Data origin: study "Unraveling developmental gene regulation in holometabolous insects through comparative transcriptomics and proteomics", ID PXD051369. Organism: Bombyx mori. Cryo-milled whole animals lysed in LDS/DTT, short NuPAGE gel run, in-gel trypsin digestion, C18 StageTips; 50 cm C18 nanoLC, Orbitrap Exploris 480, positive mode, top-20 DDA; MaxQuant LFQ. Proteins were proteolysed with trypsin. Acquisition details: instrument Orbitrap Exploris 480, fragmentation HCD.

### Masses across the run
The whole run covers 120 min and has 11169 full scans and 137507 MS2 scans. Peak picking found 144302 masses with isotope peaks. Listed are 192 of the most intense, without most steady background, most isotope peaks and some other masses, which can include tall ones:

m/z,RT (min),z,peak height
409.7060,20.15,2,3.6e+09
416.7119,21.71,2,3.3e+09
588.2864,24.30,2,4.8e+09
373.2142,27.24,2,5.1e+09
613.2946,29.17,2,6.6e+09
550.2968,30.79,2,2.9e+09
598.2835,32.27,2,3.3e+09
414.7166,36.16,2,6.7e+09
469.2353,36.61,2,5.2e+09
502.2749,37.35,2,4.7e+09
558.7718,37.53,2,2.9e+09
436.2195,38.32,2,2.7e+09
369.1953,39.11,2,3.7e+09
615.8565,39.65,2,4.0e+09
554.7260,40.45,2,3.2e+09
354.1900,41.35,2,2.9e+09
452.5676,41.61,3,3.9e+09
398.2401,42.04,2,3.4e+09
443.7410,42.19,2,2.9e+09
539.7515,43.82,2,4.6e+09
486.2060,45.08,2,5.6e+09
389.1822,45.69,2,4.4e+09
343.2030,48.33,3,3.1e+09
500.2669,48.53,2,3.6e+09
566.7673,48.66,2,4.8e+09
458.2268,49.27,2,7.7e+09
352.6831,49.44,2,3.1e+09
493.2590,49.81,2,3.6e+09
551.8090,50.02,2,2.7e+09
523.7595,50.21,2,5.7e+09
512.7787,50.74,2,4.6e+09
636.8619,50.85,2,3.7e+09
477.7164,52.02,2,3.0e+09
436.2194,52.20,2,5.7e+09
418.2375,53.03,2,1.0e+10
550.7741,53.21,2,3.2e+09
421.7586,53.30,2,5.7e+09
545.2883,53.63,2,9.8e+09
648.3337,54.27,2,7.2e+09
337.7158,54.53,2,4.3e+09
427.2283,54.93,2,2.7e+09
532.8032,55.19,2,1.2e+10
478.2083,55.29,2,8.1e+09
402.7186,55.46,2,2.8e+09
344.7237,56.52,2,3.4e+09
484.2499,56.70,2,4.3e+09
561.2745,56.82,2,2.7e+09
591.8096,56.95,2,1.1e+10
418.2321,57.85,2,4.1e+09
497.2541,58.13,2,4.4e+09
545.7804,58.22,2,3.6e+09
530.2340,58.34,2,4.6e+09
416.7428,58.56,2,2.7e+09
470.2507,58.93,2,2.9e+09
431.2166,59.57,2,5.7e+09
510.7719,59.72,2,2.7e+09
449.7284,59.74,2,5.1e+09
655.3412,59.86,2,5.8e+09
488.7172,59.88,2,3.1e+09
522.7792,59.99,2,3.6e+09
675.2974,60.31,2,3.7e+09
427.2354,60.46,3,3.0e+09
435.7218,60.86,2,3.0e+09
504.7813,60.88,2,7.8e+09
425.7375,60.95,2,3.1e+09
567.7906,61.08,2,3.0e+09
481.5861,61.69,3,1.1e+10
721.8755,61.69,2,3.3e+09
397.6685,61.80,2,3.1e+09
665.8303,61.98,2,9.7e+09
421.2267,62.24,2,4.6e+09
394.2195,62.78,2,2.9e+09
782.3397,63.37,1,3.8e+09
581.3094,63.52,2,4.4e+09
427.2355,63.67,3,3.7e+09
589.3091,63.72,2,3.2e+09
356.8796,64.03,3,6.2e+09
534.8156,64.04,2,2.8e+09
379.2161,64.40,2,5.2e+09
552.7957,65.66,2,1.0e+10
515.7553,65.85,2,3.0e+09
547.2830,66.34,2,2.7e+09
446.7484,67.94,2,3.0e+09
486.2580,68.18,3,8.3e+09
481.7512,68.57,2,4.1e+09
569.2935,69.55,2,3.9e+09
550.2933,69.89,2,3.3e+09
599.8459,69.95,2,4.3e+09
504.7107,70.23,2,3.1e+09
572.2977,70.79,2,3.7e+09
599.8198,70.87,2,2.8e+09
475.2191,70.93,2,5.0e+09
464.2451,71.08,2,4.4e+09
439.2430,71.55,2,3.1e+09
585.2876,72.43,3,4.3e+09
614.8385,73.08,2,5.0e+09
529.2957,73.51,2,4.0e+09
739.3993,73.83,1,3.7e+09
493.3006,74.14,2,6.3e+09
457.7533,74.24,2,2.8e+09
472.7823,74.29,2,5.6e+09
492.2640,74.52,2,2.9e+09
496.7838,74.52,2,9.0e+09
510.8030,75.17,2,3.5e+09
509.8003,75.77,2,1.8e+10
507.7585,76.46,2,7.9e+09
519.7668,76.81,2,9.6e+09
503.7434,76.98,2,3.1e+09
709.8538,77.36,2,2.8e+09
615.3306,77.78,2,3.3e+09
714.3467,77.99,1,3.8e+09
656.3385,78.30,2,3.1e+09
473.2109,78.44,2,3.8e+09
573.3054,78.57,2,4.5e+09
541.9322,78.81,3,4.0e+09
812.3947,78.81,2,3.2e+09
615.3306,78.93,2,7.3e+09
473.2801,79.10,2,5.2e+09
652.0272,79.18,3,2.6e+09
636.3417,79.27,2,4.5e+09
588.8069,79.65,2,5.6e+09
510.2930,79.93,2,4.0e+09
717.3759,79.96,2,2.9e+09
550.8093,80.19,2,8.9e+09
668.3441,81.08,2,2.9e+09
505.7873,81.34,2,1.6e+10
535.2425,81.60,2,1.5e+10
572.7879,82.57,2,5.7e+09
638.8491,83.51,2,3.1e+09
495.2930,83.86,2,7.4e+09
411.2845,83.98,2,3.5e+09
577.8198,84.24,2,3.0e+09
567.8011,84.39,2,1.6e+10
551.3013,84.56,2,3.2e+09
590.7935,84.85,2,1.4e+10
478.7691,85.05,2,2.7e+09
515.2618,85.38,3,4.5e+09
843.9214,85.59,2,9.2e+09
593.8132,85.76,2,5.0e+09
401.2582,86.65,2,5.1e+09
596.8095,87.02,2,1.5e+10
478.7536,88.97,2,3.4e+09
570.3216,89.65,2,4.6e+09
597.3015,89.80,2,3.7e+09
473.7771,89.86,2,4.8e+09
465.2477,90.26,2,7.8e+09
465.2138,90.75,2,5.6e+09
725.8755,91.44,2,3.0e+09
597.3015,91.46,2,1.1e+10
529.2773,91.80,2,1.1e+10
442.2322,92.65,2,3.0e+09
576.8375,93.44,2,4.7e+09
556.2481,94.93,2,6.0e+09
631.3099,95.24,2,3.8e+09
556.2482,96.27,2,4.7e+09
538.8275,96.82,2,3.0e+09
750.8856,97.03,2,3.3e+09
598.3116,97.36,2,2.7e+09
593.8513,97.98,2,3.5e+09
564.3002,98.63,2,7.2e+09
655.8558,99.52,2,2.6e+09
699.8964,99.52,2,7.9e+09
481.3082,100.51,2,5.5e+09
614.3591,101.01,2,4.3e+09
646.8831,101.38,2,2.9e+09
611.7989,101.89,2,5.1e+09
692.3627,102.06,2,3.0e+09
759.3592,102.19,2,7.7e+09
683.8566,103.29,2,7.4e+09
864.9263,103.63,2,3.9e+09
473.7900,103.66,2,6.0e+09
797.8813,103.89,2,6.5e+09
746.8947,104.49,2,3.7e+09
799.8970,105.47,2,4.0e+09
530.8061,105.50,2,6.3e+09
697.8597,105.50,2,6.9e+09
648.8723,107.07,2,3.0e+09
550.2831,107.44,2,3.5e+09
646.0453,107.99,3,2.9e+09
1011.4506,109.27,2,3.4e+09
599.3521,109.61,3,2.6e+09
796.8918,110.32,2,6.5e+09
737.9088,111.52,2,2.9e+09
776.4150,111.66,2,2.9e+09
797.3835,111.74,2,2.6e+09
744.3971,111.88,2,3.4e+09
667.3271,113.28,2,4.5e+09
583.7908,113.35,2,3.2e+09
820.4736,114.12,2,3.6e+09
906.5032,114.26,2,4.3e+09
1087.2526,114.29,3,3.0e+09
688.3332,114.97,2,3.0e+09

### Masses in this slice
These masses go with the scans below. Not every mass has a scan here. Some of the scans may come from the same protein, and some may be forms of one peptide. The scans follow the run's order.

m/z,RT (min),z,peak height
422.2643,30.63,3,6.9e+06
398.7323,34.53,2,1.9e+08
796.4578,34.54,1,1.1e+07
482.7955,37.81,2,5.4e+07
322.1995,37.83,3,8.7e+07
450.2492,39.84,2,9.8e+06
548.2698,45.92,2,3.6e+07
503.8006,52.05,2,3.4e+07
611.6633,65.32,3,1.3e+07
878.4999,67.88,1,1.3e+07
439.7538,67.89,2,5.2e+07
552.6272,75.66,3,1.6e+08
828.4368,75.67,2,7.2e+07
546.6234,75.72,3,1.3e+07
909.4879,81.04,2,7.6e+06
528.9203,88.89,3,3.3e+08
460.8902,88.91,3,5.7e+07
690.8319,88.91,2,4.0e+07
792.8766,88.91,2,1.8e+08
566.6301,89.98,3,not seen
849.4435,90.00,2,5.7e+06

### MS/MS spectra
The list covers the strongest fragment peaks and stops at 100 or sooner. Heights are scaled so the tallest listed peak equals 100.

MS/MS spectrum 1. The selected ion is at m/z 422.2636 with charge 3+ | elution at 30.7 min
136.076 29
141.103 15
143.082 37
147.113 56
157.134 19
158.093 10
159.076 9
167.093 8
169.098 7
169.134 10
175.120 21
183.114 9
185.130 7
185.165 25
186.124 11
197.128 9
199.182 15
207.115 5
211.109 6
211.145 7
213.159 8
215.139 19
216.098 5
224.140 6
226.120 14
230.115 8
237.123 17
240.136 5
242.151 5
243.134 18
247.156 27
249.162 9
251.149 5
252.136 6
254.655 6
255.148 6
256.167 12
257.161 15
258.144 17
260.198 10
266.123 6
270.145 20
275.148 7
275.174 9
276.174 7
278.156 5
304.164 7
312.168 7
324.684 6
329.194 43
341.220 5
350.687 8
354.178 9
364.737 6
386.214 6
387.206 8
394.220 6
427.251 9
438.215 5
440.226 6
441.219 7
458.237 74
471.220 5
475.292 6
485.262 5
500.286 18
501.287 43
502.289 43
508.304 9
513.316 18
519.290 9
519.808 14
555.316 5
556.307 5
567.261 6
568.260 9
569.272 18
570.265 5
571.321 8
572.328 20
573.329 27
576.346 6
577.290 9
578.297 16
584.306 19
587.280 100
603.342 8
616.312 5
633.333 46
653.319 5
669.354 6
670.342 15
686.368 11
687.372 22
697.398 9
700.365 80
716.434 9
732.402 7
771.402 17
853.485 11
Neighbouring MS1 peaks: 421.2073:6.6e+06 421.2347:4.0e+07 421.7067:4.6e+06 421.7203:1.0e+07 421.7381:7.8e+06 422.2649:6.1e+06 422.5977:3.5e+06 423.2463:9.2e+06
Proposed peptide: IIK(+57.02)HLQSQIK
Est. probability: 0.40
Runners-up: none in contention
Source protein: transketolase (692848, Q2F645), if the peptide is right
Fragment ions: 147.113 -> y1 | 199.182 -> a2 | 519.808 -> y8 2+ | 853.485 -> y7 | 260.198 -> y2 | 275.174 -> b4 2+ | 716.434 -> y6 | 427.251 -> y7 2+ | 603.342 -> y5 | 576.346 -> y9 2+ | 475.292 -> y4

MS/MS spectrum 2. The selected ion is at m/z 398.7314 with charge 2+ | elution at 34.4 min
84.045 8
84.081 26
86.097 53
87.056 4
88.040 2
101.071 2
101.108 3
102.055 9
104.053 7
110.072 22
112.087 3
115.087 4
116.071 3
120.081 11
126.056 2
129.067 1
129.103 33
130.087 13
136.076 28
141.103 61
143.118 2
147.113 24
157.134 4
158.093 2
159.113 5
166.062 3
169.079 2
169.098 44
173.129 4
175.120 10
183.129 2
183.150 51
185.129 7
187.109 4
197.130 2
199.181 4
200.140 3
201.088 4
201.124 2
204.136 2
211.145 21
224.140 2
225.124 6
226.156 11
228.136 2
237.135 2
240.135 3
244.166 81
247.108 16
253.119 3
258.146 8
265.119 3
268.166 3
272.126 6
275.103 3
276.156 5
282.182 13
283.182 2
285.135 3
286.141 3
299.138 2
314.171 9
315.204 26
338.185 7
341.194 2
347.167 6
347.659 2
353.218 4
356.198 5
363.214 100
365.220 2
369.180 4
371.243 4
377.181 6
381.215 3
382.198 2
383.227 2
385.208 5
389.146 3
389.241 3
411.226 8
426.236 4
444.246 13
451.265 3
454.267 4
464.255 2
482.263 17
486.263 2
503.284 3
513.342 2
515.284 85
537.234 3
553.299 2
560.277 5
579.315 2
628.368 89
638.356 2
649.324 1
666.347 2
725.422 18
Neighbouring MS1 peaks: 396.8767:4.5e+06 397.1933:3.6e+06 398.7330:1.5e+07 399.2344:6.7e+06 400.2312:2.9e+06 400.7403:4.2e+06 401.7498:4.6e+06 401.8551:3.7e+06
Proposed peptide: APLAEAPK
Est. probability: 0.99
Runners-up: none in contention
Source protein: transketolase (692848, Q2F645)
Fragment ions: 363.214 -> y7 2+ | 628.368 -> y6 | 515.284 -> y5 | 244.166 -> y2 | 141.103 -> a2 | 86.097 -> immonium L/I | 183.150 -> internal-PL-CO | 169.098 -> b2 | 129.103 -> y1-H2O | 315.204 -> y3 | 84.081 -> immonium K-NH3 | 147.113 -> y1 | 211.145 -> internal-PL | 725.422 -> y7 | 482.263 -> b5 | 130.087 -> y1-NH3 | 444.246 -> y4 | 282.182 -> b3 | 226.156 -> y2-H2O | 314.171 -> internal-LAE | 102.055 -> immonium E | 84.045 -> immonium E-H2O | 258.146 -> y5 2+ | 411.226 -> internal-PLAE | 185.129 -> internal-LA | 272.126 -> internal-AEA | 385.208 -> internal-LAEA | 157.134 -> internal-LA-CO | 426.236 -> y4-H2O | 454.267 -> a5 | 353.218 -> b4 | 369.180 -> internal-AEAP | 201.088 -> internal-AE | 101.108 -> immonium K | 553.299 -> b6 | 579.315 -> internal-PLAEAP | 464.255 -> b5-H2O

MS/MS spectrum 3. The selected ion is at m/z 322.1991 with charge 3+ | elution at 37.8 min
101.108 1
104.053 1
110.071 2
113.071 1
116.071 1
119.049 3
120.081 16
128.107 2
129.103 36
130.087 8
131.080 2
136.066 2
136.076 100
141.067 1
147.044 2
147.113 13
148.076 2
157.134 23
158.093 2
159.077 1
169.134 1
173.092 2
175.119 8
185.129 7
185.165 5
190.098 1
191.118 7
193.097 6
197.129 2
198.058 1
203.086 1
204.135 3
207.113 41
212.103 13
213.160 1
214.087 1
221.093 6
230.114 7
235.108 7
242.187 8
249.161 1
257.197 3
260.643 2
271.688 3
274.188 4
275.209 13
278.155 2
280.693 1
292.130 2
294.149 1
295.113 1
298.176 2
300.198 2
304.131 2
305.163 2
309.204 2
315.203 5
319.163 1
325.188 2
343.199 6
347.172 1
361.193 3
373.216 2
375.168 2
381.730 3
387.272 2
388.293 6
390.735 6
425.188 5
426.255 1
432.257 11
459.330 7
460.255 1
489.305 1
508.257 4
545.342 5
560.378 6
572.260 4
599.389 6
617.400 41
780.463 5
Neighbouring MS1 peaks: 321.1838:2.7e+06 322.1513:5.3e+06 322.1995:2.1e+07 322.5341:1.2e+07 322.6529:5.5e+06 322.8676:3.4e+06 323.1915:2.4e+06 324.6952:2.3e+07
Proposed peptide: LAYGTALKK
Est. probability: 0.99
Runners-up: none in contention
Source protein: transketolase (692848, Q2F645)
Fragment ions: 136.076 -> immonium Y | 617.400 -> y6 | 207.113 -> internal-AY-CO | 129.103 -> y1-H2O | 157.134 -> a2 | 275.209 -> y2 | 147.113 -> y1 | 212.103 -> internal-GTA-H2O | 130.087 -> y1-NH3 | 242.187 -> internal-LK | 459.330 -> y4 | 185.129 -> b2 | 230.114 -> internal-GTA | 235.108 -> internal-AY | 390.735 -> y7 2+ | 560.378 -> y5 | 599.389 -> y6-H2O | 343.199 -> internal-GTAL | 221.093 -> internal-YG | 193.097 -> internal-YG-CO | 388.293 -> y3 | 780.463 -> y7 | 381.730 -> y7-H2O 2+ | 257.197 -> y2-H2O | 271.688 -> y5-H2O 2+ | 309.204 -> y6 2+ | 173.092 -> internal-TA | 300.198 -> y6-H2O 2+ | 131.080 -> internal-GT-CO | 292.130 -> internal-AYG | 159.077 -> internal-GT | 280.693 -> y5 2+ | 426.255 -> y8 2+ | 101.108 -> immonium K | 141.067 -> internal-GT-H2O

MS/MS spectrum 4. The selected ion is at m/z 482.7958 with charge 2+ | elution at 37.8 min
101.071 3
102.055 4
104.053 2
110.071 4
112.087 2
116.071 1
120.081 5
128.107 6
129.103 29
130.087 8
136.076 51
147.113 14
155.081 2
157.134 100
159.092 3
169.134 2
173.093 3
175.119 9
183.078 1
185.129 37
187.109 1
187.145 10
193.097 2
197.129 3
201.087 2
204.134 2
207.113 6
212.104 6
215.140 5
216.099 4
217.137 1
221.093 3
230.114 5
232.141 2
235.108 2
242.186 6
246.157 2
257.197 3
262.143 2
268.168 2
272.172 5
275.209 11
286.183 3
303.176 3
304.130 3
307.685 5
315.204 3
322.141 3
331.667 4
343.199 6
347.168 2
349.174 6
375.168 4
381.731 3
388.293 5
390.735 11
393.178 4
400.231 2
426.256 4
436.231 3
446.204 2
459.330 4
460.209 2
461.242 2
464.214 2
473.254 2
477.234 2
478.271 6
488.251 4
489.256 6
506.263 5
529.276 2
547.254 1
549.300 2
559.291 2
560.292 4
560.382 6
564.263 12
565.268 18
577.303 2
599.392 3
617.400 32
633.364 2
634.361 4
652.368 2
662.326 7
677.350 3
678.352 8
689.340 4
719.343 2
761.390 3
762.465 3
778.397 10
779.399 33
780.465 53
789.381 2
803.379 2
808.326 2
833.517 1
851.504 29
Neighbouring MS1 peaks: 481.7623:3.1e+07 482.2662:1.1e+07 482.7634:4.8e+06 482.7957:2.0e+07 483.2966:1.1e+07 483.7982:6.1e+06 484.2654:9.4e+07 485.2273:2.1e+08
Same neutral mass as scan 3, at another charge and at about the same time. Shared peaks include that scan's y2, y3, y4, y5, y6, y7, y7 2+ and y8 2+.
Proposed peptide: LAYGTALKK
Est. probability: 0.99
Runners-up: none in contention
Source protein: transketolase (692848, Q2F645)
Fragment ions: 157.134 -> a2 | 780.465 -> y7 | 136.076 -> immonium Y | 185.129 -> b2 | 617.400 -> y6 | 851.504 -> y8 | 129.103 -> y1-H2O | 147.113 -> y1 | 275.209 -> y2 | 390.735 -> y7 2+ | 130.087 -> y1-NH3 | 242.186 -> internal-LK | 207.113 -> internal-AY-CO | 212.104 -> internal-GTA-H2O | 343.199 -> internal-GTAL | 560.382 -> y5 | 478.271 -> a5 | 230.114 -> internal-GTA | 388.293 -> y3 | 506.263 -> b5 | 459.330 -> y4 | 393.178 -> internal-AYGT | 426.256 -> y8 2+ | 488.251 -> b5-H2O | 173.093 -> internal-TA | 599.392 -> y6-H2O | 221.093 -> internal-YG | 381.731 -> y7-H2O 2+ | 322.141 -> internal-YGT | 257.197 -> y2-H2O | 304.130 -> internal-YGT-H2O | 559.291 -> b6-H2O | 577.303 -> b6 | 193.097 -> internal-YG-CO | 235.108 -> internal-AY | 155.081 -> internal-TA-H2O
Likely interfering peptide: RKDELNEAWQR, charge 3, m/z 482.25; its peaks: 175.119 -> y1 | 303.176 -> y2 | 400.231 -> b3 | 489.256 -> y3 | 529.276 -> b4 | 560.292 -> y4 | 689.340 -> y5 | 803.379 -> y6

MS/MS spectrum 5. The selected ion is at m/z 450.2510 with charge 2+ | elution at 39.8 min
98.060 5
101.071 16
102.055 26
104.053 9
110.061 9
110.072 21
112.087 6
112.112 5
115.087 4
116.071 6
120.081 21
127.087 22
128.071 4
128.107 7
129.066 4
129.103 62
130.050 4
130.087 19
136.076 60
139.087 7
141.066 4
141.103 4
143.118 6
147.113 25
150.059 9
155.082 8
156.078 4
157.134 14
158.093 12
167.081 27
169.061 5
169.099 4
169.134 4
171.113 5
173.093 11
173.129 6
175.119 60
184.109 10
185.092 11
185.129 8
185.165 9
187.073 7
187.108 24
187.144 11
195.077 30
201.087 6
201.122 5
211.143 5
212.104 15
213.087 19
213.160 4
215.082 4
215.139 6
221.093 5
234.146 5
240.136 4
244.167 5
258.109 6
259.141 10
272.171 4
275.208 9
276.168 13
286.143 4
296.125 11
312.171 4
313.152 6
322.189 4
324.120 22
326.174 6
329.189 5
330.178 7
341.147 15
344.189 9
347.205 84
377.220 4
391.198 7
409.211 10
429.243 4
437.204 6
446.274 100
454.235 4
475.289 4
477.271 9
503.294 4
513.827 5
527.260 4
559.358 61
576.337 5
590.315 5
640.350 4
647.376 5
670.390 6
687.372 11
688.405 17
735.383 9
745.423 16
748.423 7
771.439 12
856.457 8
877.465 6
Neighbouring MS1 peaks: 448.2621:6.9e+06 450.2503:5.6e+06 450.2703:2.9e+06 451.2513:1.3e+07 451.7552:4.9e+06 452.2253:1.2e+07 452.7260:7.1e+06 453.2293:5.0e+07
Proposed peptide: (+26.02)-QGELVATR
Est. probability: 0.90
Runners-up: none in contention
Source protein: transketolase (692848, Q2F645)
Fragment ions: 446.274 -> y4 | 347.205 -> y3 | 559.358 -> y5 | 175.119 -> y1 | 195.077 -> b2-NH3 | 102.055 -> immonium E | 324.120 -> b3-NH3 | 127.087 -> a1 | 688.405 -> y6 | 101.071 -> immonium Q | 745.423 -> y7 | 341.147 -> b3 | 212.104 -> b2 | 276.168 -> y2 | 158.093 -> y1-NH3 | 173.093 -> internal-AT | 259.141 -> y2-NH3 | 184.109 -> a2 | 185.165 -> internal-LV-CO | 155.082 -> b1 | 330.178 -> y3-NH3 | 187.073 -> internal-GE | 670.390 -> y6-H2O | 313.152 -> a3 | 437.204 -> b4-NH3 | 112.087 -> immonium R-NH3 | 143.118 -> internal-VA-CO | 171.113 -> internal-VA | 169.061 -> internal-GE-H2O | 454.235 -> b4 | 213.160 -> internal-LV | 429.243 -> y4-NH3

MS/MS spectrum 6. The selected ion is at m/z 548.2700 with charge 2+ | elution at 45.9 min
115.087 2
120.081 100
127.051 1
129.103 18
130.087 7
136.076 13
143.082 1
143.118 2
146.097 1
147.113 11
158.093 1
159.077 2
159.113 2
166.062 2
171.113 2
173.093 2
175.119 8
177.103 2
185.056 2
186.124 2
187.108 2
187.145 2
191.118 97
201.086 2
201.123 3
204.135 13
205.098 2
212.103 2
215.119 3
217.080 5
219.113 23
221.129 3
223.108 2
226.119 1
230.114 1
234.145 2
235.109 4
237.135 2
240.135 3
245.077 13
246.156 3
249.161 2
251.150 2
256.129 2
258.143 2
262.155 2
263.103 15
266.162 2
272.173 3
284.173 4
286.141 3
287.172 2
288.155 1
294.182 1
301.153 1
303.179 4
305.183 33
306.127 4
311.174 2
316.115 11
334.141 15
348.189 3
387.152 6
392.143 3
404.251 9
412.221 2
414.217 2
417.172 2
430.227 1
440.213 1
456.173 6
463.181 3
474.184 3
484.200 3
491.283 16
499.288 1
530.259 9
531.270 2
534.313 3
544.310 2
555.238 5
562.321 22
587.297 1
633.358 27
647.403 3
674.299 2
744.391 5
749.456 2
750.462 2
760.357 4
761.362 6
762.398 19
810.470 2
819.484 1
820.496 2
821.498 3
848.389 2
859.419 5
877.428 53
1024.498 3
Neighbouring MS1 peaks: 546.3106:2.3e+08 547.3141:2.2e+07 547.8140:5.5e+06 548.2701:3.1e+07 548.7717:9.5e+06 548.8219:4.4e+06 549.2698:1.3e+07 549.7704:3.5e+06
Proposed peptide: AFDEAASVTGK
Est. probability: 0.99
Runners-up: none in contention
Source protein: transketolase (692848, Q2F645)
Fragment ions: 120.081 -> immonium F | 191.118 -> a2 | 877.428 -> y9 | 305.183 -> y3 | 633.358 -> y7 | 219.113 -> b2 | 562.321 -> y6 | 762.398 -> y8 | 129.103 -> y1-H2O | 491.283 -> y5 | 263.103 -> internal-FD | 334.141 -> b3 | 204.135 -> y2 | 245.077 -> internal-DE | 147.113 -> y1 | 316.115 -> internal-DEA | 404.251 -> y4 | 130.087 -> y1-NH3 | 387.152 -> internal-DEAA | 744.391 -> y8-H2O | 859.419 -> y9-H2O | 235.109 -> internal-FD-CO | 463.181 -> b4 | 392.143 -> internal-FDE | 201.123 -> internal-VT | 1024.498 -> y10 | 240.135 -> internal-ASV-H2O | 287.172 -> y3-H2O | 201.086 -> internal-EA | 186.124 -> y2-H2O | 258.143 -> internal-ASV | 544.310 -> y6-H2O | 187.108 -> y2-NH3 | 173.093 -> internal-EA-CO | 212.103 -> internal-AAS-H2O | 115.087 -> internal-AA-CO | 159.077 -> internal-AS | 143.082 -> internal-AA | 288.155 -> y3-NH3 | 230.114 -> internal-AAS

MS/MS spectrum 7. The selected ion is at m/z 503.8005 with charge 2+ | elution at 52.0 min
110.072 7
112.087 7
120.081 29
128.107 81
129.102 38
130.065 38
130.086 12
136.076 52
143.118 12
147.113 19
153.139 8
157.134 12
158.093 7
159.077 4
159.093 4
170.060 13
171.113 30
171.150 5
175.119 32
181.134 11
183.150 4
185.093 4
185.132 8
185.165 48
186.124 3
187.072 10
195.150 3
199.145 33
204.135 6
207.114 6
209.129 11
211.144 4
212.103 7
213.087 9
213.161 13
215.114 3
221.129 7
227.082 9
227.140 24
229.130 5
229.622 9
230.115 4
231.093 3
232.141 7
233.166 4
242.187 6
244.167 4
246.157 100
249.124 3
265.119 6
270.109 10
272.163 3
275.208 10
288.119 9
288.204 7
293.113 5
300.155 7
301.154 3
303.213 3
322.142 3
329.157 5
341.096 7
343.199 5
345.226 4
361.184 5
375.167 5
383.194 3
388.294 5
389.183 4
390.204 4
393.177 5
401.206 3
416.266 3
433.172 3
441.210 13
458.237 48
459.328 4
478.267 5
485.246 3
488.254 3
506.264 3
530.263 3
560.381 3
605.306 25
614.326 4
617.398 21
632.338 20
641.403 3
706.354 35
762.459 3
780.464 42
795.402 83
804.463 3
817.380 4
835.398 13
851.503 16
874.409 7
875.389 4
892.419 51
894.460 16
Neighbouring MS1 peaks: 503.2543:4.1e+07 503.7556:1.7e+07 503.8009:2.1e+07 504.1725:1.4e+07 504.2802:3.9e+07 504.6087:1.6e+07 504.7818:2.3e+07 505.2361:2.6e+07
Relative to scan 4, the neutral mass is about 42.01 Da heavier. Shared peaks include that scan's y1, y2, y3, y4, y5, y6, y7 and y8. Shifted by that mass: that scan's b2 to 227.140.
Proposed peptide: (+42.01)-LAYGTALKK
Est. probability: 0.80
Runners-up: none in contention
Source protein: transketolase (692848, Q2F645), if the peptide is right
Fragment ions: 128.107 -> a1 | 136.076 -> immonium Y | 780.464 -> y7 | 129.102 -> y1-H2O | 199.145 -> a2 | 227.140 -> b2 | 617.398 -> y6 | 147.113 -> y1 | 851.503 -> y8 | 130.086 -> y1-NH3 | 209.129 -> b2-H2O | 275.208 -> y2 | 212.103 -> internal-GTA-H2O | 343.199 -> internal-GTAL | 393.177 -> internal-AYGT | 388.294 -> y3 | 230.115 -> internal-GTA | 390.204 -> b3 | 459.328 -> y4 | 560.381 -> y5 | 530.263 -> b5-H2O | 762.459 -> y7-H2O | 322.142 -> internal-YGT

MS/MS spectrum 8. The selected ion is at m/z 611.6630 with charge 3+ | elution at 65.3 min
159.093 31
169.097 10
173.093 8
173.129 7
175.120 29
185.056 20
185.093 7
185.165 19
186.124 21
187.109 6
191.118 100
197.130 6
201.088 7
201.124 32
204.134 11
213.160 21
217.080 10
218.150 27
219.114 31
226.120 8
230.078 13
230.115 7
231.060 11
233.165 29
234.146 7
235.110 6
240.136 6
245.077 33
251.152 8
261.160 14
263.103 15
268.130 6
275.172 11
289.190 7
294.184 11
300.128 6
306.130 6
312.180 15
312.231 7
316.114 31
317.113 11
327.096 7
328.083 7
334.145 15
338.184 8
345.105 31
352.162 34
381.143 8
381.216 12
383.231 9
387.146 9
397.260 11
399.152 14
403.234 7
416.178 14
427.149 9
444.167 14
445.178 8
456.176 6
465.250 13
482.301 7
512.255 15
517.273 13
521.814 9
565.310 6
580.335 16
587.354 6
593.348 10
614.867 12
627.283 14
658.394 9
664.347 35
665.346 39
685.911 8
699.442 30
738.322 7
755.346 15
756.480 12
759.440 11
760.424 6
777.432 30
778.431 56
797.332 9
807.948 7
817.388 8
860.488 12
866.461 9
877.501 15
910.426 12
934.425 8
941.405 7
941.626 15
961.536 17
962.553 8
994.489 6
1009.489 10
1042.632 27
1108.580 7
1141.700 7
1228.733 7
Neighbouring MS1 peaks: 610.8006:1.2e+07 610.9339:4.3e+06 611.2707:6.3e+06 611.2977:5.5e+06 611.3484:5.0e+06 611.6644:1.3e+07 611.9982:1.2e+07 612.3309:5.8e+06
Proposed peptide: AFDEAASVTGK(+57.02)PTALVAK
Est. probability: 0.30
Runners-up: AFDEAASVTGKPTALVAK(+57.02) (confidence 0.05)
The doubt is over which residue is modified.
Source protein: transketolase (692848, Q2F645), if the peptide is right
Fragment ions (best match): 191.118 -> a2 | 201.124 -> y2-NH3 | 316.114 -> internal-DEA | 219.114 -> b2 | 699.442 -> y7 | 1042.632 -> y10 | 218.150 -> y2 | 334.145 -> b3 | 614.867 -> y12 2+ | 383.231 -> internal-PTAL | 521.814 -> y10 2+ | 445.178 -> b4-H2O | 685.911 -> y14 2+ | 807.948 -> y16 2+ | 1141.700 -> y11 | 1228.733 -> y12 | 230.115 -> internal-AAS | 482.301 -> internal-PTALV

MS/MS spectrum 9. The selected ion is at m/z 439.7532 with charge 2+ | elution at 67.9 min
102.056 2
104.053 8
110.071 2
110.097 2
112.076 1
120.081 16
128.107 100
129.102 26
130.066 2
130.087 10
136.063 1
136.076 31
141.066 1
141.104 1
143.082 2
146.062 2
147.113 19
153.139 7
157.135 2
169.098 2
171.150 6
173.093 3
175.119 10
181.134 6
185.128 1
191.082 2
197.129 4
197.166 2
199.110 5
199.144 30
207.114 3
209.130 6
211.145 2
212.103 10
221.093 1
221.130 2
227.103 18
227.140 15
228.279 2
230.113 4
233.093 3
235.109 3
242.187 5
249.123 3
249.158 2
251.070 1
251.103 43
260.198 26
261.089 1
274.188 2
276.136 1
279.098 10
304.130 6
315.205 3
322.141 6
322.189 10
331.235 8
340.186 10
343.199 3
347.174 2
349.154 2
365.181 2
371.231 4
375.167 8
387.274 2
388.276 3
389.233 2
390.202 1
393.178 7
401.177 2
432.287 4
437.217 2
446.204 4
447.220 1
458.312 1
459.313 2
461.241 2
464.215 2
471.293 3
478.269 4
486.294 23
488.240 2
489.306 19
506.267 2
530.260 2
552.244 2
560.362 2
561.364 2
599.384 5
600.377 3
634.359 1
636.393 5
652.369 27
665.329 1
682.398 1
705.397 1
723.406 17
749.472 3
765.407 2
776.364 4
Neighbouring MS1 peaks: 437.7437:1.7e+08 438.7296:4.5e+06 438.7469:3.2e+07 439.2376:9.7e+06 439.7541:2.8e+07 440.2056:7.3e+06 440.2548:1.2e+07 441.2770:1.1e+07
Proposed peptide: (+42.01)-LAYGTALK
Est. probability: 0.85
Runners-up: none in contention
Source protein: transketolase (692848, Q2F645)
Fragment ions: 128.107 -> a1 | 136.076 -> immonium Y | 199.144 -> a2 | 652.369 -> y6 | 129.102 -> y1-H2O | 260.198 -> y2 | 489.306 -> y5 | 147.113 -> y1 | 723.406 -> y7 | 227.140 -> b2 | 130.087 -> y1-NH3 | 212.103 -> internal-GTA-H2O | 331.235 -> y3 | 393.178 -> internal-AYGT | 322.141 -> internal-YGT | 304.130 -> internal-YGT-H2O | 209.130 -> b2-H2O | 242.187 -> y2-H2O | 432.287 -> y4 | 230.113 -> internal-GTA | 207.114 -> internal-AY-CO | 471.293 -> y5-H2O | 343.199 -> internal-GTAL | 173.093 -> internal-TA | 235.109 -> internal-AY | 530.260 -> b5-H2O | 157.135 -> internal-AL-CO | 185.128 -> internal-AL | 221.093 -> internal-YG | 705.397 -> y7-H2O | 634.359 -> y6-H2O | 390.202 -> b3

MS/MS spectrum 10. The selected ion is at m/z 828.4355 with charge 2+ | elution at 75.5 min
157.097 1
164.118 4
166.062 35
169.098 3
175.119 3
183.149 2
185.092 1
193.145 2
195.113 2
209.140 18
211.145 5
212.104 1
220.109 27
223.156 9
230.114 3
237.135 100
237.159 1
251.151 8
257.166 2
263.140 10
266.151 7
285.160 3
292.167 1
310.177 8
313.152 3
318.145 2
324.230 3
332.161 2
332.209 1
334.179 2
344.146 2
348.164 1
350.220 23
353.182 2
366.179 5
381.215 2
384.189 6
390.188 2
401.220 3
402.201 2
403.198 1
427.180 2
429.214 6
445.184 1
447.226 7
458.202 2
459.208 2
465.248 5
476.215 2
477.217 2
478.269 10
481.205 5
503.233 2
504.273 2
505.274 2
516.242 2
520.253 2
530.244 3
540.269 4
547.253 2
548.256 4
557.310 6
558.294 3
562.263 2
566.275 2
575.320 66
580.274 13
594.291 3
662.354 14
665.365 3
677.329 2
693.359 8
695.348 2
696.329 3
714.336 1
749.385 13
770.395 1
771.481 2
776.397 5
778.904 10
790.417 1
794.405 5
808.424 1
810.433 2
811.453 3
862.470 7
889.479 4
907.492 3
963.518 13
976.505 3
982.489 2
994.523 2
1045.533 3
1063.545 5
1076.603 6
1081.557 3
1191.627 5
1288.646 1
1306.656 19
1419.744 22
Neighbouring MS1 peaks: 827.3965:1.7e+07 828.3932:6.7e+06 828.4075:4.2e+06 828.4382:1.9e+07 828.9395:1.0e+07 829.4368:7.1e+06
Proposed peptide: VHIDDITLSSPPAYK
Est. probability: 0.99
Runners-up: none in contention
Source protein: transketolase (692848, Q2F645)
Fragment ions: 237.135 -> b2 | 575.320 -> y5 | 350.220 -> b3 | 1419.744 -> y13 | 1306.656 -> y12 | 209.140 -> a2 | 662.354 -> y6 | 749.385 -> y7 | 963.518 -> y9 | 580.274 -> b5 | 778.904 -> y14 2+ | 478.269 -> y4 | 223.156 -> internal-HI-CO | 693.359 -> b6 | 310.177 -> y2 | 251.151 -> internal-HI | 266.151 -> internal-PPA | 862.470 -> y8 | 1076.603 -> y10 | 429.214 -> internal-PPAY | 776.397 -> b7-H2O | 1191.627 -> y11 | 1063.545 -> b10-H2O | 794.405 -> b7 | 465.248 -> b4 | 481.205 -> internal-HIDD | 366.179 -> internal-HID | 889.479 -> b8-H2O | 907.492 -> b8 | 665.365 -> a6 | 558.294 -> y5-NH3 | 169.098 -> internal-PA | 976.505 -> b9-H2O | 1081.557 -> b10 | 381.215 -> y3 | 562.263 -> b5-H2O | 344.146 -> internal-IDD | 994.523 -> b9 | 353.182 -> internal-SPPA | 195.113 -> internal-PP | 332.161 -> internal-PAY | 185.092 -> internal-SP | 292.167 -> y2-H2O | 770.395 -> y14-NH3 2+ | 332.209 -> b3-H2O | 1288.646 -> y12-H2O | 157.097 -> internal-SP-CO

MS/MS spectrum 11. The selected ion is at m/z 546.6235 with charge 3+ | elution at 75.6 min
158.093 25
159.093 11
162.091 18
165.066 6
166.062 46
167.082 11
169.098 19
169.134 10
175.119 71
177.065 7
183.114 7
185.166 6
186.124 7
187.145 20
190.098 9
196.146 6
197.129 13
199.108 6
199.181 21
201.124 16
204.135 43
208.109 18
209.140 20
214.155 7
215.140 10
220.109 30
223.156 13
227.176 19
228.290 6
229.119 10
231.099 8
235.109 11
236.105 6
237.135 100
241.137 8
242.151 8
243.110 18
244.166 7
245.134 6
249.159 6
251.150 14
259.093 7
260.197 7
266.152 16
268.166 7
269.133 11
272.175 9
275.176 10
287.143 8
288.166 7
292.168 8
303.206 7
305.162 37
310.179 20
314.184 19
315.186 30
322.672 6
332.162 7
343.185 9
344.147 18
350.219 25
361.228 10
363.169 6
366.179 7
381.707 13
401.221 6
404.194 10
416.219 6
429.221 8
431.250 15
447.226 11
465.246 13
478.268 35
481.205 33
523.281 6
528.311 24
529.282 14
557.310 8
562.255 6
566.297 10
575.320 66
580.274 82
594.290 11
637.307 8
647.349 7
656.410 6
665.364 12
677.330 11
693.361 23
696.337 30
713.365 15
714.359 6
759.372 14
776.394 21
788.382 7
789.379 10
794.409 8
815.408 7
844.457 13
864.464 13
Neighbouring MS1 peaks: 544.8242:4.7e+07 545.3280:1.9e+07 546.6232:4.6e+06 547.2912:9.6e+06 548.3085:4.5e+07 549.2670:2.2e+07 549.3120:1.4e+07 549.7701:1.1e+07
Against scan 10, this peptide measures about 18.01 Da lighter. Recurring here: that scan's b3, b4, b5, b6, b7, y2, y4 and y5. Moved by the same mass: that scan's y8 to 844.457.
Proposed peptide: VHIDDITLSS(-18.01)PPAYK
Est. probability: 0.60
Runners-up: VHIDDITLS(-18.01)SPPAYK (confidence 0.30)
The doubt is over which residue is modified.
Source protein: transketolase (692848, Q2F645)
Fragment ions (best match): 237.135 -> b2 | 580.274 -> b5 | 575.320 -> y5 | 478.268 -> y4 | 481.205 -> internal-HIDD | 350.219 -> b3 | 693.361 -> b6 | 776.394 -> b7-H2O | 209.140 -> a2 | 310.179 -> y2 | 344.147 -> internal-IDD | 266.152 -> internal-PPA | 713.365 -> y7-H2O | 465.246 -> b4 | 844.457 -> y8 | 665.364 -> a6 | 794.409 -> b7 | 292.168 -> y2-H2O | 332.162 -> internal-PAY | 288.166 -> y5 2+ | 366.179 -> internal-HID | 562.255 -> b5-H2O | 322.672 -> y6 2+

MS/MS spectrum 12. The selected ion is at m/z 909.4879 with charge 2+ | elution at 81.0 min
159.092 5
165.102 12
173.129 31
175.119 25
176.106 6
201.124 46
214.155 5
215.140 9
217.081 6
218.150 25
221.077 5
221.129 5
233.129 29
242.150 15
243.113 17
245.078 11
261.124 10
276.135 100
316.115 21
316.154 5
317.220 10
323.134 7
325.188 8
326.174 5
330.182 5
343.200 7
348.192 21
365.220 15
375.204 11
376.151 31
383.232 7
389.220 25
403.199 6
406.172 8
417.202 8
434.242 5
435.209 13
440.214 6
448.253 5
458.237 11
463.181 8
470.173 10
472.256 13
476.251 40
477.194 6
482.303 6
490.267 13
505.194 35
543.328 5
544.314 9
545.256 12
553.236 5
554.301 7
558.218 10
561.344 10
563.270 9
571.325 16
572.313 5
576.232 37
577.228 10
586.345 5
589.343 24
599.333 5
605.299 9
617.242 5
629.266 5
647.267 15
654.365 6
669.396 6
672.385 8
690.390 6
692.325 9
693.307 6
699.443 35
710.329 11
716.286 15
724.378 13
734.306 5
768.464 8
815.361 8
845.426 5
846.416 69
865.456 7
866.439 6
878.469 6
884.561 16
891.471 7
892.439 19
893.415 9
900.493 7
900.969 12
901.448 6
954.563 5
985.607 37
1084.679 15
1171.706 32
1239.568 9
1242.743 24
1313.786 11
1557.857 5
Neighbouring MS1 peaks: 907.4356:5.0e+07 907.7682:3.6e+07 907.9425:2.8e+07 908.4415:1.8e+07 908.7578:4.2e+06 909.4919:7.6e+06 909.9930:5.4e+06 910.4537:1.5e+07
Proposed peptide: (+42.01)-AFDEAASVTGKPTALVAK
Est. probability: 0.85
Runners-up: none in contention
Source protein: transketolase (692848, Q2F645)
Fragment ions: 201.124 -> y2-NH3 | 985.607 -> y10 | 576.232 -> b5 | 505.194 -> b4 | 699.443 -> y7 | 1171.706 -> y12 | 376.151 -> b3 | 233.129 -> a2 | 218.150 -> y2 | 1242.743 -> y13 | 316.115 -> internal-DEA | 243.113 -> b2-H2O | 884.561 -> y9 | 1084.679 -> y11 | 716.286 -> b7-H2O | 647.267 -> b6 | 900.969 -> prec-NH3 2+ | 1313.786 -> y14 | 261.124 -> b2 | 317.220 -> y3 | 558.218 -> b5-H2O | 463.181 -> internal-FDEA | 815.361 -> b8-H2O | 383.232 -> internal-PTAL | 900.493 -> prec-H2O 2+ | 482.303 -> internal-PTALV | 1557.857 -> y16 | 734.306 -> b7 | 629.266 -> b6-H2O

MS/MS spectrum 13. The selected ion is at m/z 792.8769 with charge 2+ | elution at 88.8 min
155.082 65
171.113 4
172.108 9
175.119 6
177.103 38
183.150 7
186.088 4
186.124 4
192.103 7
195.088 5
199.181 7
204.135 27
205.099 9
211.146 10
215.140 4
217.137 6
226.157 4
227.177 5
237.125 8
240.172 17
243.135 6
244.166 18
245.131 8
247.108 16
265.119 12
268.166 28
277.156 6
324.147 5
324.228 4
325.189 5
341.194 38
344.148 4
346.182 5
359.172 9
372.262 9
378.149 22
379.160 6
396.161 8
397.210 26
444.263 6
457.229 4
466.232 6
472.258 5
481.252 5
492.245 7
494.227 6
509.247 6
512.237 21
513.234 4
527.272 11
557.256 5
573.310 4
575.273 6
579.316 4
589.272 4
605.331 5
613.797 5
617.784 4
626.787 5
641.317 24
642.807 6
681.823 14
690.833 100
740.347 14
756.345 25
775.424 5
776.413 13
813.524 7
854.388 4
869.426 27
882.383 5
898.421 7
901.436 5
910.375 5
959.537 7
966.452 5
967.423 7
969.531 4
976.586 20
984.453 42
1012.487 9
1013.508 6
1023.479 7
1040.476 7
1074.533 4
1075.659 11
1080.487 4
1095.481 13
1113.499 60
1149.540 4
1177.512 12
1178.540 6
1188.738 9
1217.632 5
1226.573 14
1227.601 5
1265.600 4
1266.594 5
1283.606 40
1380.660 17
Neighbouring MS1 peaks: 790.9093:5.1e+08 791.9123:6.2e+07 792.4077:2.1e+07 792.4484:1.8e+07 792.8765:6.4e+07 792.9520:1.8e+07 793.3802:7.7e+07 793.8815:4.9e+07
Proposed peptide: GFPGIEDLDNWHGK
Est. probability: 0.99
Runners-up: none in contention
Source protein: transketolase (692848, Q2F645)
Fragment ions: 690.833 -> y12 2+ | 155.082 -> internal-PG | 1113.499 -> y9 | 984.453 -> y8 | 1283.606 -> y11 | 341.194 -> y3 | 177.103 -> a2 | 268.166 -> internal-PGI | 869.426 -> y7 | 204.135 -> y2 | 397.210 -> internal-PGIE | 756.345 -> y6 | 641.317 -> y5 | 512.237 -> internal-PGIED | 1380.660 -> y12 | 681.823 -> y12-H2O 2+ | 1226.573 -> y10 | 1095.481 -> y9-H2O | 527.272 -> y4 | 359.172 -> b4 | 205.099 -> b2 | 245.131 -> internal-FP | 1040.476 -> b10-H2O | 967.423 -> y8-NH3 | 243.135 -> internal-IE | 444.263 -> a5 | 195.088 -> internal-HG | 966.452 -> y8-H2O | 613.797 -> y10 2+ | 324.147 -> internal-WH | 472.258 -> b5 | 1266.594 -> y11-H2O isotope | 557.256 -> y9 2+ | 1265.600 -> y11-H2O | 344.148 -> internal-DLD | 215.140 -> internal-IE-CO | 186.124 -> y2-H2O | 171.113 -> internal-GI
Likely interfering peptide: YTMLVYNTLLKPK, charge 2, m/z 792.45; its peaks: 244.166 -> y2 | 265.119 -> b2 | 372.262 -> y3 | 396.161 -> b3 | 509.247 -> b4 | 813.524 -> y7 | 976.586 -> y8 | 1075.659 -> y9 | 1188.738 -> y10

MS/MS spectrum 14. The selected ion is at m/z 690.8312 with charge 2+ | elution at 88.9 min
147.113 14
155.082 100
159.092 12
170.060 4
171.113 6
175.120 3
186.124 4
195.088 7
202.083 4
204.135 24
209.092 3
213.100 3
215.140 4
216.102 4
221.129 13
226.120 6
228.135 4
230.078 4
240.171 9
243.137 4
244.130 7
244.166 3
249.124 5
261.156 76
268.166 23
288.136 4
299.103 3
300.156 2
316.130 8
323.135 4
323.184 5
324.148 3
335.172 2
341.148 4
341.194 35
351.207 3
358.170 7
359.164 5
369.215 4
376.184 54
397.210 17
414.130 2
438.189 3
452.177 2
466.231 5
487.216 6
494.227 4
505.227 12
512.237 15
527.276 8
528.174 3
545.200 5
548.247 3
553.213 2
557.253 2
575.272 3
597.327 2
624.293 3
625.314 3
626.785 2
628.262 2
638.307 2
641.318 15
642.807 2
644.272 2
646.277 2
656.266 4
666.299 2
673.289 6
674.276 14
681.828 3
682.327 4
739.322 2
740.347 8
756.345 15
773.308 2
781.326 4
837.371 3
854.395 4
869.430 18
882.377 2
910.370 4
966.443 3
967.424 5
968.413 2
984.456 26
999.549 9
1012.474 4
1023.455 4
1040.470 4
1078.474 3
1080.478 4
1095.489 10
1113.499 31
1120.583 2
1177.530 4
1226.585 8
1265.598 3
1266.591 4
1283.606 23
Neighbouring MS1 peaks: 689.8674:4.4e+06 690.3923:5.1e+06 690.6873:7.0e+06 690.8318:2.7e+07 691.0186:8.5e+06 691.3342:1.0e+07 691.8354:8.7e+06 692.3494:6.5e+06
Relative to scan 13, the neutral mass is about 204.09 Da lighter. The two peak together, so the shorter may have broken off the longer in the ion source. Shared peaks include scan 13's y5, y6, y7, y8, y9, y9 2+, y10 and y11. Moved by the same mass: that scan's b4 to 155.082 (b2 here), b5 to 268.166 (b3 here).
Proposed peptide: PGIEDLDNWHGK
Est. probability: 0.99
Runners-up: none in contention
Source protein: transketolase (692848, Q2F645)
Fragment ions: 155.082 -> b2 | 341.194 -> y3 | 1113.499 -> y9 | 984.456 -> y8 | 204.135 -> y2 | 268.166 -> b3 | 1283.606 -> y11 | 869.430 -> y7 | 397.210 -> b4 | 756.345 -> y6 | 512.237 -> b5 | 641.318 -> y5 | 147.113 -> y1 | 159.092 -> immonium W | 1095.489 -> y9-H2O | 240.171 -> a3 | 740.347 -> b7 | 527.276 -> y4 | 1226.585 -> y10 | 195.088 -> internal-HG | 171.113 -> internal-GI | 967.424 -> y8-NH3 | 323.184 -> y3-H2O | 854.395 -> b8 | 369.215 -> a4 | 494.227 -> b5-H2O | 682.327 -> prec-H2O 2+ isotope | 1040.470 -> b9 | 186.124 -> y2-H2O | 1266.591 -> y11-H2O isotope | 215.140 -> internal-IE-CO | 243.137 -> internal-IE | 230.078 -> internal-DN | 1012.474 -> a9 | 202.083 -> internal-DN-CO | 1177.530 -> b10 | 681.828 -> prec-H2O 2+ | 1265.598 -> y11-H2O | 966.443 -> y8-H2O | 837.371 -> b8-NH3 | 324.148 -> internal-WH | 624.293 -> y5-NH3 | 548.247 -> y9-H2O 2+ | 438.189 -> internal-NWH | 739.322 -> y6-NH3 | 553.213 -> internal-DNWH | 557.253 -> y9 2+ | 300.156 -> internal-GIE

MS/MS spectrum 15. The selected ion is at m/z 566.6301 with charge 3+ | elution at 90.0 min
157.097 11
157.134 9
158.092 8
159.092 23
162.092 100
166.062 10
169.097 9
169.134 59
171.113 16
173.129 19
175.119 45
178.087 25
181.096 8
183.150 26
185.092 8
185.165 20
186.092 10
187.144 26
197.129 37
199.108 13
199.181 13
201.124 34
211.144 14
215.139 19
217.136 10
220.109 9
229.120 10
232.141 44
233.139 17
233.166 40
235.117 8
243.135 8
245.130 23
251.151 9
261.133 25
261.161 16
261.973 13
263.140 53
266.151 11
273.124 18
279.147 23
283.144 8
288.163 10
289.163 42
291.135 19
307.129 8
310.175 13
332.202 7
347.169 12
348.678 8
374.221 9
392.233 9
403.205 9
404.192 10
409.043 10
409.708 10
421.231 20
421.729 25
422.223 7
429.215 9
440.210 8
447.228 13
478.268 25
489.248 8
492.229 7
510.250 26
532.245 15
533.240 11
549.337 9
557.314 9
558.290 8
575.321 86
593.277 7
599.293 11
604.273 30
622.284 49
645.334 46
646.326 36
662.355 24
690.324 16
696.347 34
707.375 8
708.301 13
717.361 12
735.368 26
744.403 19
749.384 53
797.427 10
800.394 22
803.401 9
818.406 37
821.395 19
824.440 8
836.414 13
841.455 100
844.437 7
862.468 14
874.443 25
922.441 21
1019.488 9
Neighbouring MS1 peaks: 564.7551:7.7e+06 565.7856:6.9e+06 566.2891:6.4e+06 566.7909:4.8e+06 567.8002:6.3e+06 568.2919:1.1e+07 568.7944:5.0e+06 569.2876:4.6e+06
Compared with scan 10, this peptide measures about 42.01 Da heavier. Recurring here: that scan's y2, y4, y5, y6, y7 and y8. Shifted by that mass: that scan's b2 to 279.147, b3 to 392.233, b5 to 622.284, b6 to 735.368, b7 to 836.414.
Proposed peptide: (+42.01)-VHIDDITLSSPPAYK
Est. probability: 0.85
Runners-up: none in contention
Source protein: transketolase (692848, Q2F645)
Fragment ions: 575.321 -> y5 | 749.384 -> y7 | 622.284 -> b5 | 645.334 -> y6-NH3 | 818.406 -> b7-H2O | 604.273 -> b5-H2O | 735.368 -> b6 | 478.268 -> y4 | 261.133 -> b2-H2O | 662.355 -> y6 | 245.130 -> b4-H2O 2+ | 279.147 -> b2 | 862.468 -> y8 | 310.175 -> y2 | 836.414 -> b7 | 717.361 -> b6-H2O | 266.151 -> internal-PPA | 409.708 -> b7-H2O 2+ | 288.163 -> y5 2+ | 251.151 -> a2 | 392.233 -> b3 | 429.215 -> internal-PPAY | 374.221 -> b3-H2O | 558.290 -> y5-NH3 | 707.375 -> a6 | 489.248 -> b4-H2O

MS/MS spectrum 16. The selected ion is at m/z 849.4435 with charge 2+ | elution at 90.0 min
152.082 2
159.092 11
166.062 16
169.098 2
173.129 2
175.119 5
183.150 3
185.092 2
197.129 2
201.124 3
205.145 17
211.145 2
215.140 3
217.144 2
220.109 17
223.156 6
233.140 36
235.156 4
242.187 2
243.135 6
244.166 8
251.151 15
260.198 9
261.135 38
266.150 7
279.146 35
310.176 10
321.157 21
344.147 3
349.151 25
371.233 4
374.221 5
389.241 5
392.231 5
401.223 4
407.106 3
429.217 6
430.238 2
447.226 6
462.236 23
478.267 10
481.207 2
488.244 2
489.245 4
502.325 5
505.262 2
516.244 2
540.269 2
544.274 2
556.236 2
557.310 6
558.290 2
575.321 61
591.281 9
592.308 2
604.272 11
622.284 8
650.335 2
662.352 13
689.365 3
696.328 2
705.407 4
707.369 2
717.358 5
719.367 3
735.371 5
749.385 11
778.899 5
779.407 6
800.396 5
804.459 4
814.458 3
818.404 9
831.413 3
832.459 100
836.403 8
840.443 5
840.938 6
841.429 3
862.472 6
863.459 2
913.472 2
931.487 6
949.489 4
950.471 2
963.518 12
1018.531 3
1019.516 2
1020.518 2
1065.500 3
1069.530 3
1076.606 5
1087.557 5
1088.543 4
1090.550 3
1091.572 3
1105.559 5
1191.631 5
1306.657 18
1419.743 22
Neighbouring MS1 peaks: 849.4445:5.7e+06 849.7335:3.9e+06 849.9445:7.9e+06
The same neutral mass as scan 15, in a different charge state and at about the same time. The peaks in common include scan 15's b5, b6, y2, y4, y5, y6, y7 and y8.
Proposed peptide: (+42.01)-VHIDDITLSSPPAYK
Est. probability: 0.75
Runners-up: none in contention
Source protein: transketolase (692848, Q2F645), if the peptide is right
Fragment ions: 575.321 -> y5 | 261.135 -> b2-H2O | 279.146 -> b2 | 1419.743 -> y13 | 1306.657 -> y12 | 251.151 -> a2 | 662.352 -> y6 | 963.518 -> y9 | 604.272 -> b5-H2O | 749.385 -> y7 | 478.267 -> y4 | 310.176 -> y2 | 818.404 -> b7-H2O | 622.284 -> b5 | 266.150 -> internal-PPA | 840.938 -> prec-NH3 2+ | 862.472 -> y8 | 931.487 -> b8-H2O | 779.407 -> y14 2+ isotope | 429.217 -> internal-PPAY | 840.443 -> prec-H2O 2+ | 1076.606 -> y10 | 717.358 -> b6-H2O | 1191.631 -> y11 | 778.899 -> y14 2+ | 374.221 -> b3-H2O | 735.371 -> b6 | 392.231 -> b3 | 1105.559 -> b10-H2O | 489.245 -> b4-H2O | 949.489 -> b8 | 1018.531 -> b9-H2O | 201.124 -> internal-LS | 215.140 -> internal-IT | 344.147 -> internal-IDD | 558.290 -> y5-NH3 | 169.098 -> internal-PA | 481.207 -> internal-HIDD | 185.092 -> internal-SP | 197.129 -> internal-IT-H2O | 173.129 -> internal-LS-CO | 650.335 -> b12-H2O 2+

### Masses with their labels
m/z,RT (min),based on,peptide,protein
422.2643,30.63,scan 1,IIK(+57.02)HLQSQIK (only a guess),"transketolase (Q2F645), if the peptide is right"
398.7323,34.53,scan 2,APLAEAPK,transketolase (Q2F645)
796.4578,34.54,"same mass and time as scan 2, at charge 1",APLAEAPK,transketolase (Q2F645)
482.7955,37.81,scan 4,LAYGTALKK,transketolase (Q2F645)
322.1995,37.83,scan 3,LAYGTALKK,transketolase (Q2F645)
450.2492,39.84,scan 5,(+26.02)-QGELVATR,transketolase (Q2F645)
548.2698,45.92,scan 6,AFDEAASVTGK,transketolase (Q2F645)
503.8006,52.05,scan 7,(+42.01)-LAYGTALKK (uncertain),"transketolase (Q2F645), if the peptide is right"
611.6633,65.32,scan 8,AFDEAASVTGK(+57.02)PTALVAK (only a guess),"transketolase (Q2F645), if the peptide is right"
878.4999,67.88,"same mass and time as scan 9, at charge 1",(+42.01)-LAYGTALK,transketolase (Q2F645)
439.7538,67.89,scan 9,(+42.01)-LAYGTALK,transketolase (Q2F645)
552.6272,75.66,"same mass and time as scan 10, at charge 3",VHIDDITLSSPPAYK,transketolase (Q2F645)
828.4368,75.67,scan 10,VHIDDITLSSPPAYK,transketolase (Q2F645)
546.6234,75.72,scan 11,VHIDDITLSS(-18.01)PPAYK (site uncertain),transketolase (Q2F645)
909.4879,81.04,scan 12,(+42.01)-AFDEAASVTGKPTALVAK,transketolase (Q2F645)
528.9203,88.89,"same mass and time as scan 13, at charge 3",GFPGIEDLDNWHGK,transketolase (Q2F645)
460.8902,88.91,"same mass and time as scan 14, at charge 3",PGIEDLDNWHGK,transketolase (Q2F645)
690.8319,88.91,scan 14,PGIEDLDNWHGK,transketolase (Q2F645)
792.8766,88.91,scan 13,GFPGIEDLDNWHGK,transketolase (Q2F645)
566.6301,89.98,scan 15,(+42.01)-VHIDDITLSSPPAYK,transketolase (Q2F645)
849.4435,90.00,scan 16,(+42.01)-VHIDDITLSSPPAYK (uncertain),"transketolase (Q2F645), if the peptide is right"

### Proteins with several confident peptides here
- Scans 2, 3, 4, 5, 6, 9, 10, 11, 12, 13, 14 and 15: 9 peptides of transketolase (692848, Q2F645). These scans cover residues 224-241, 247-260 and 288-327 of its 622 residues. Scans 1, 7, 8 and 16 may belong here too.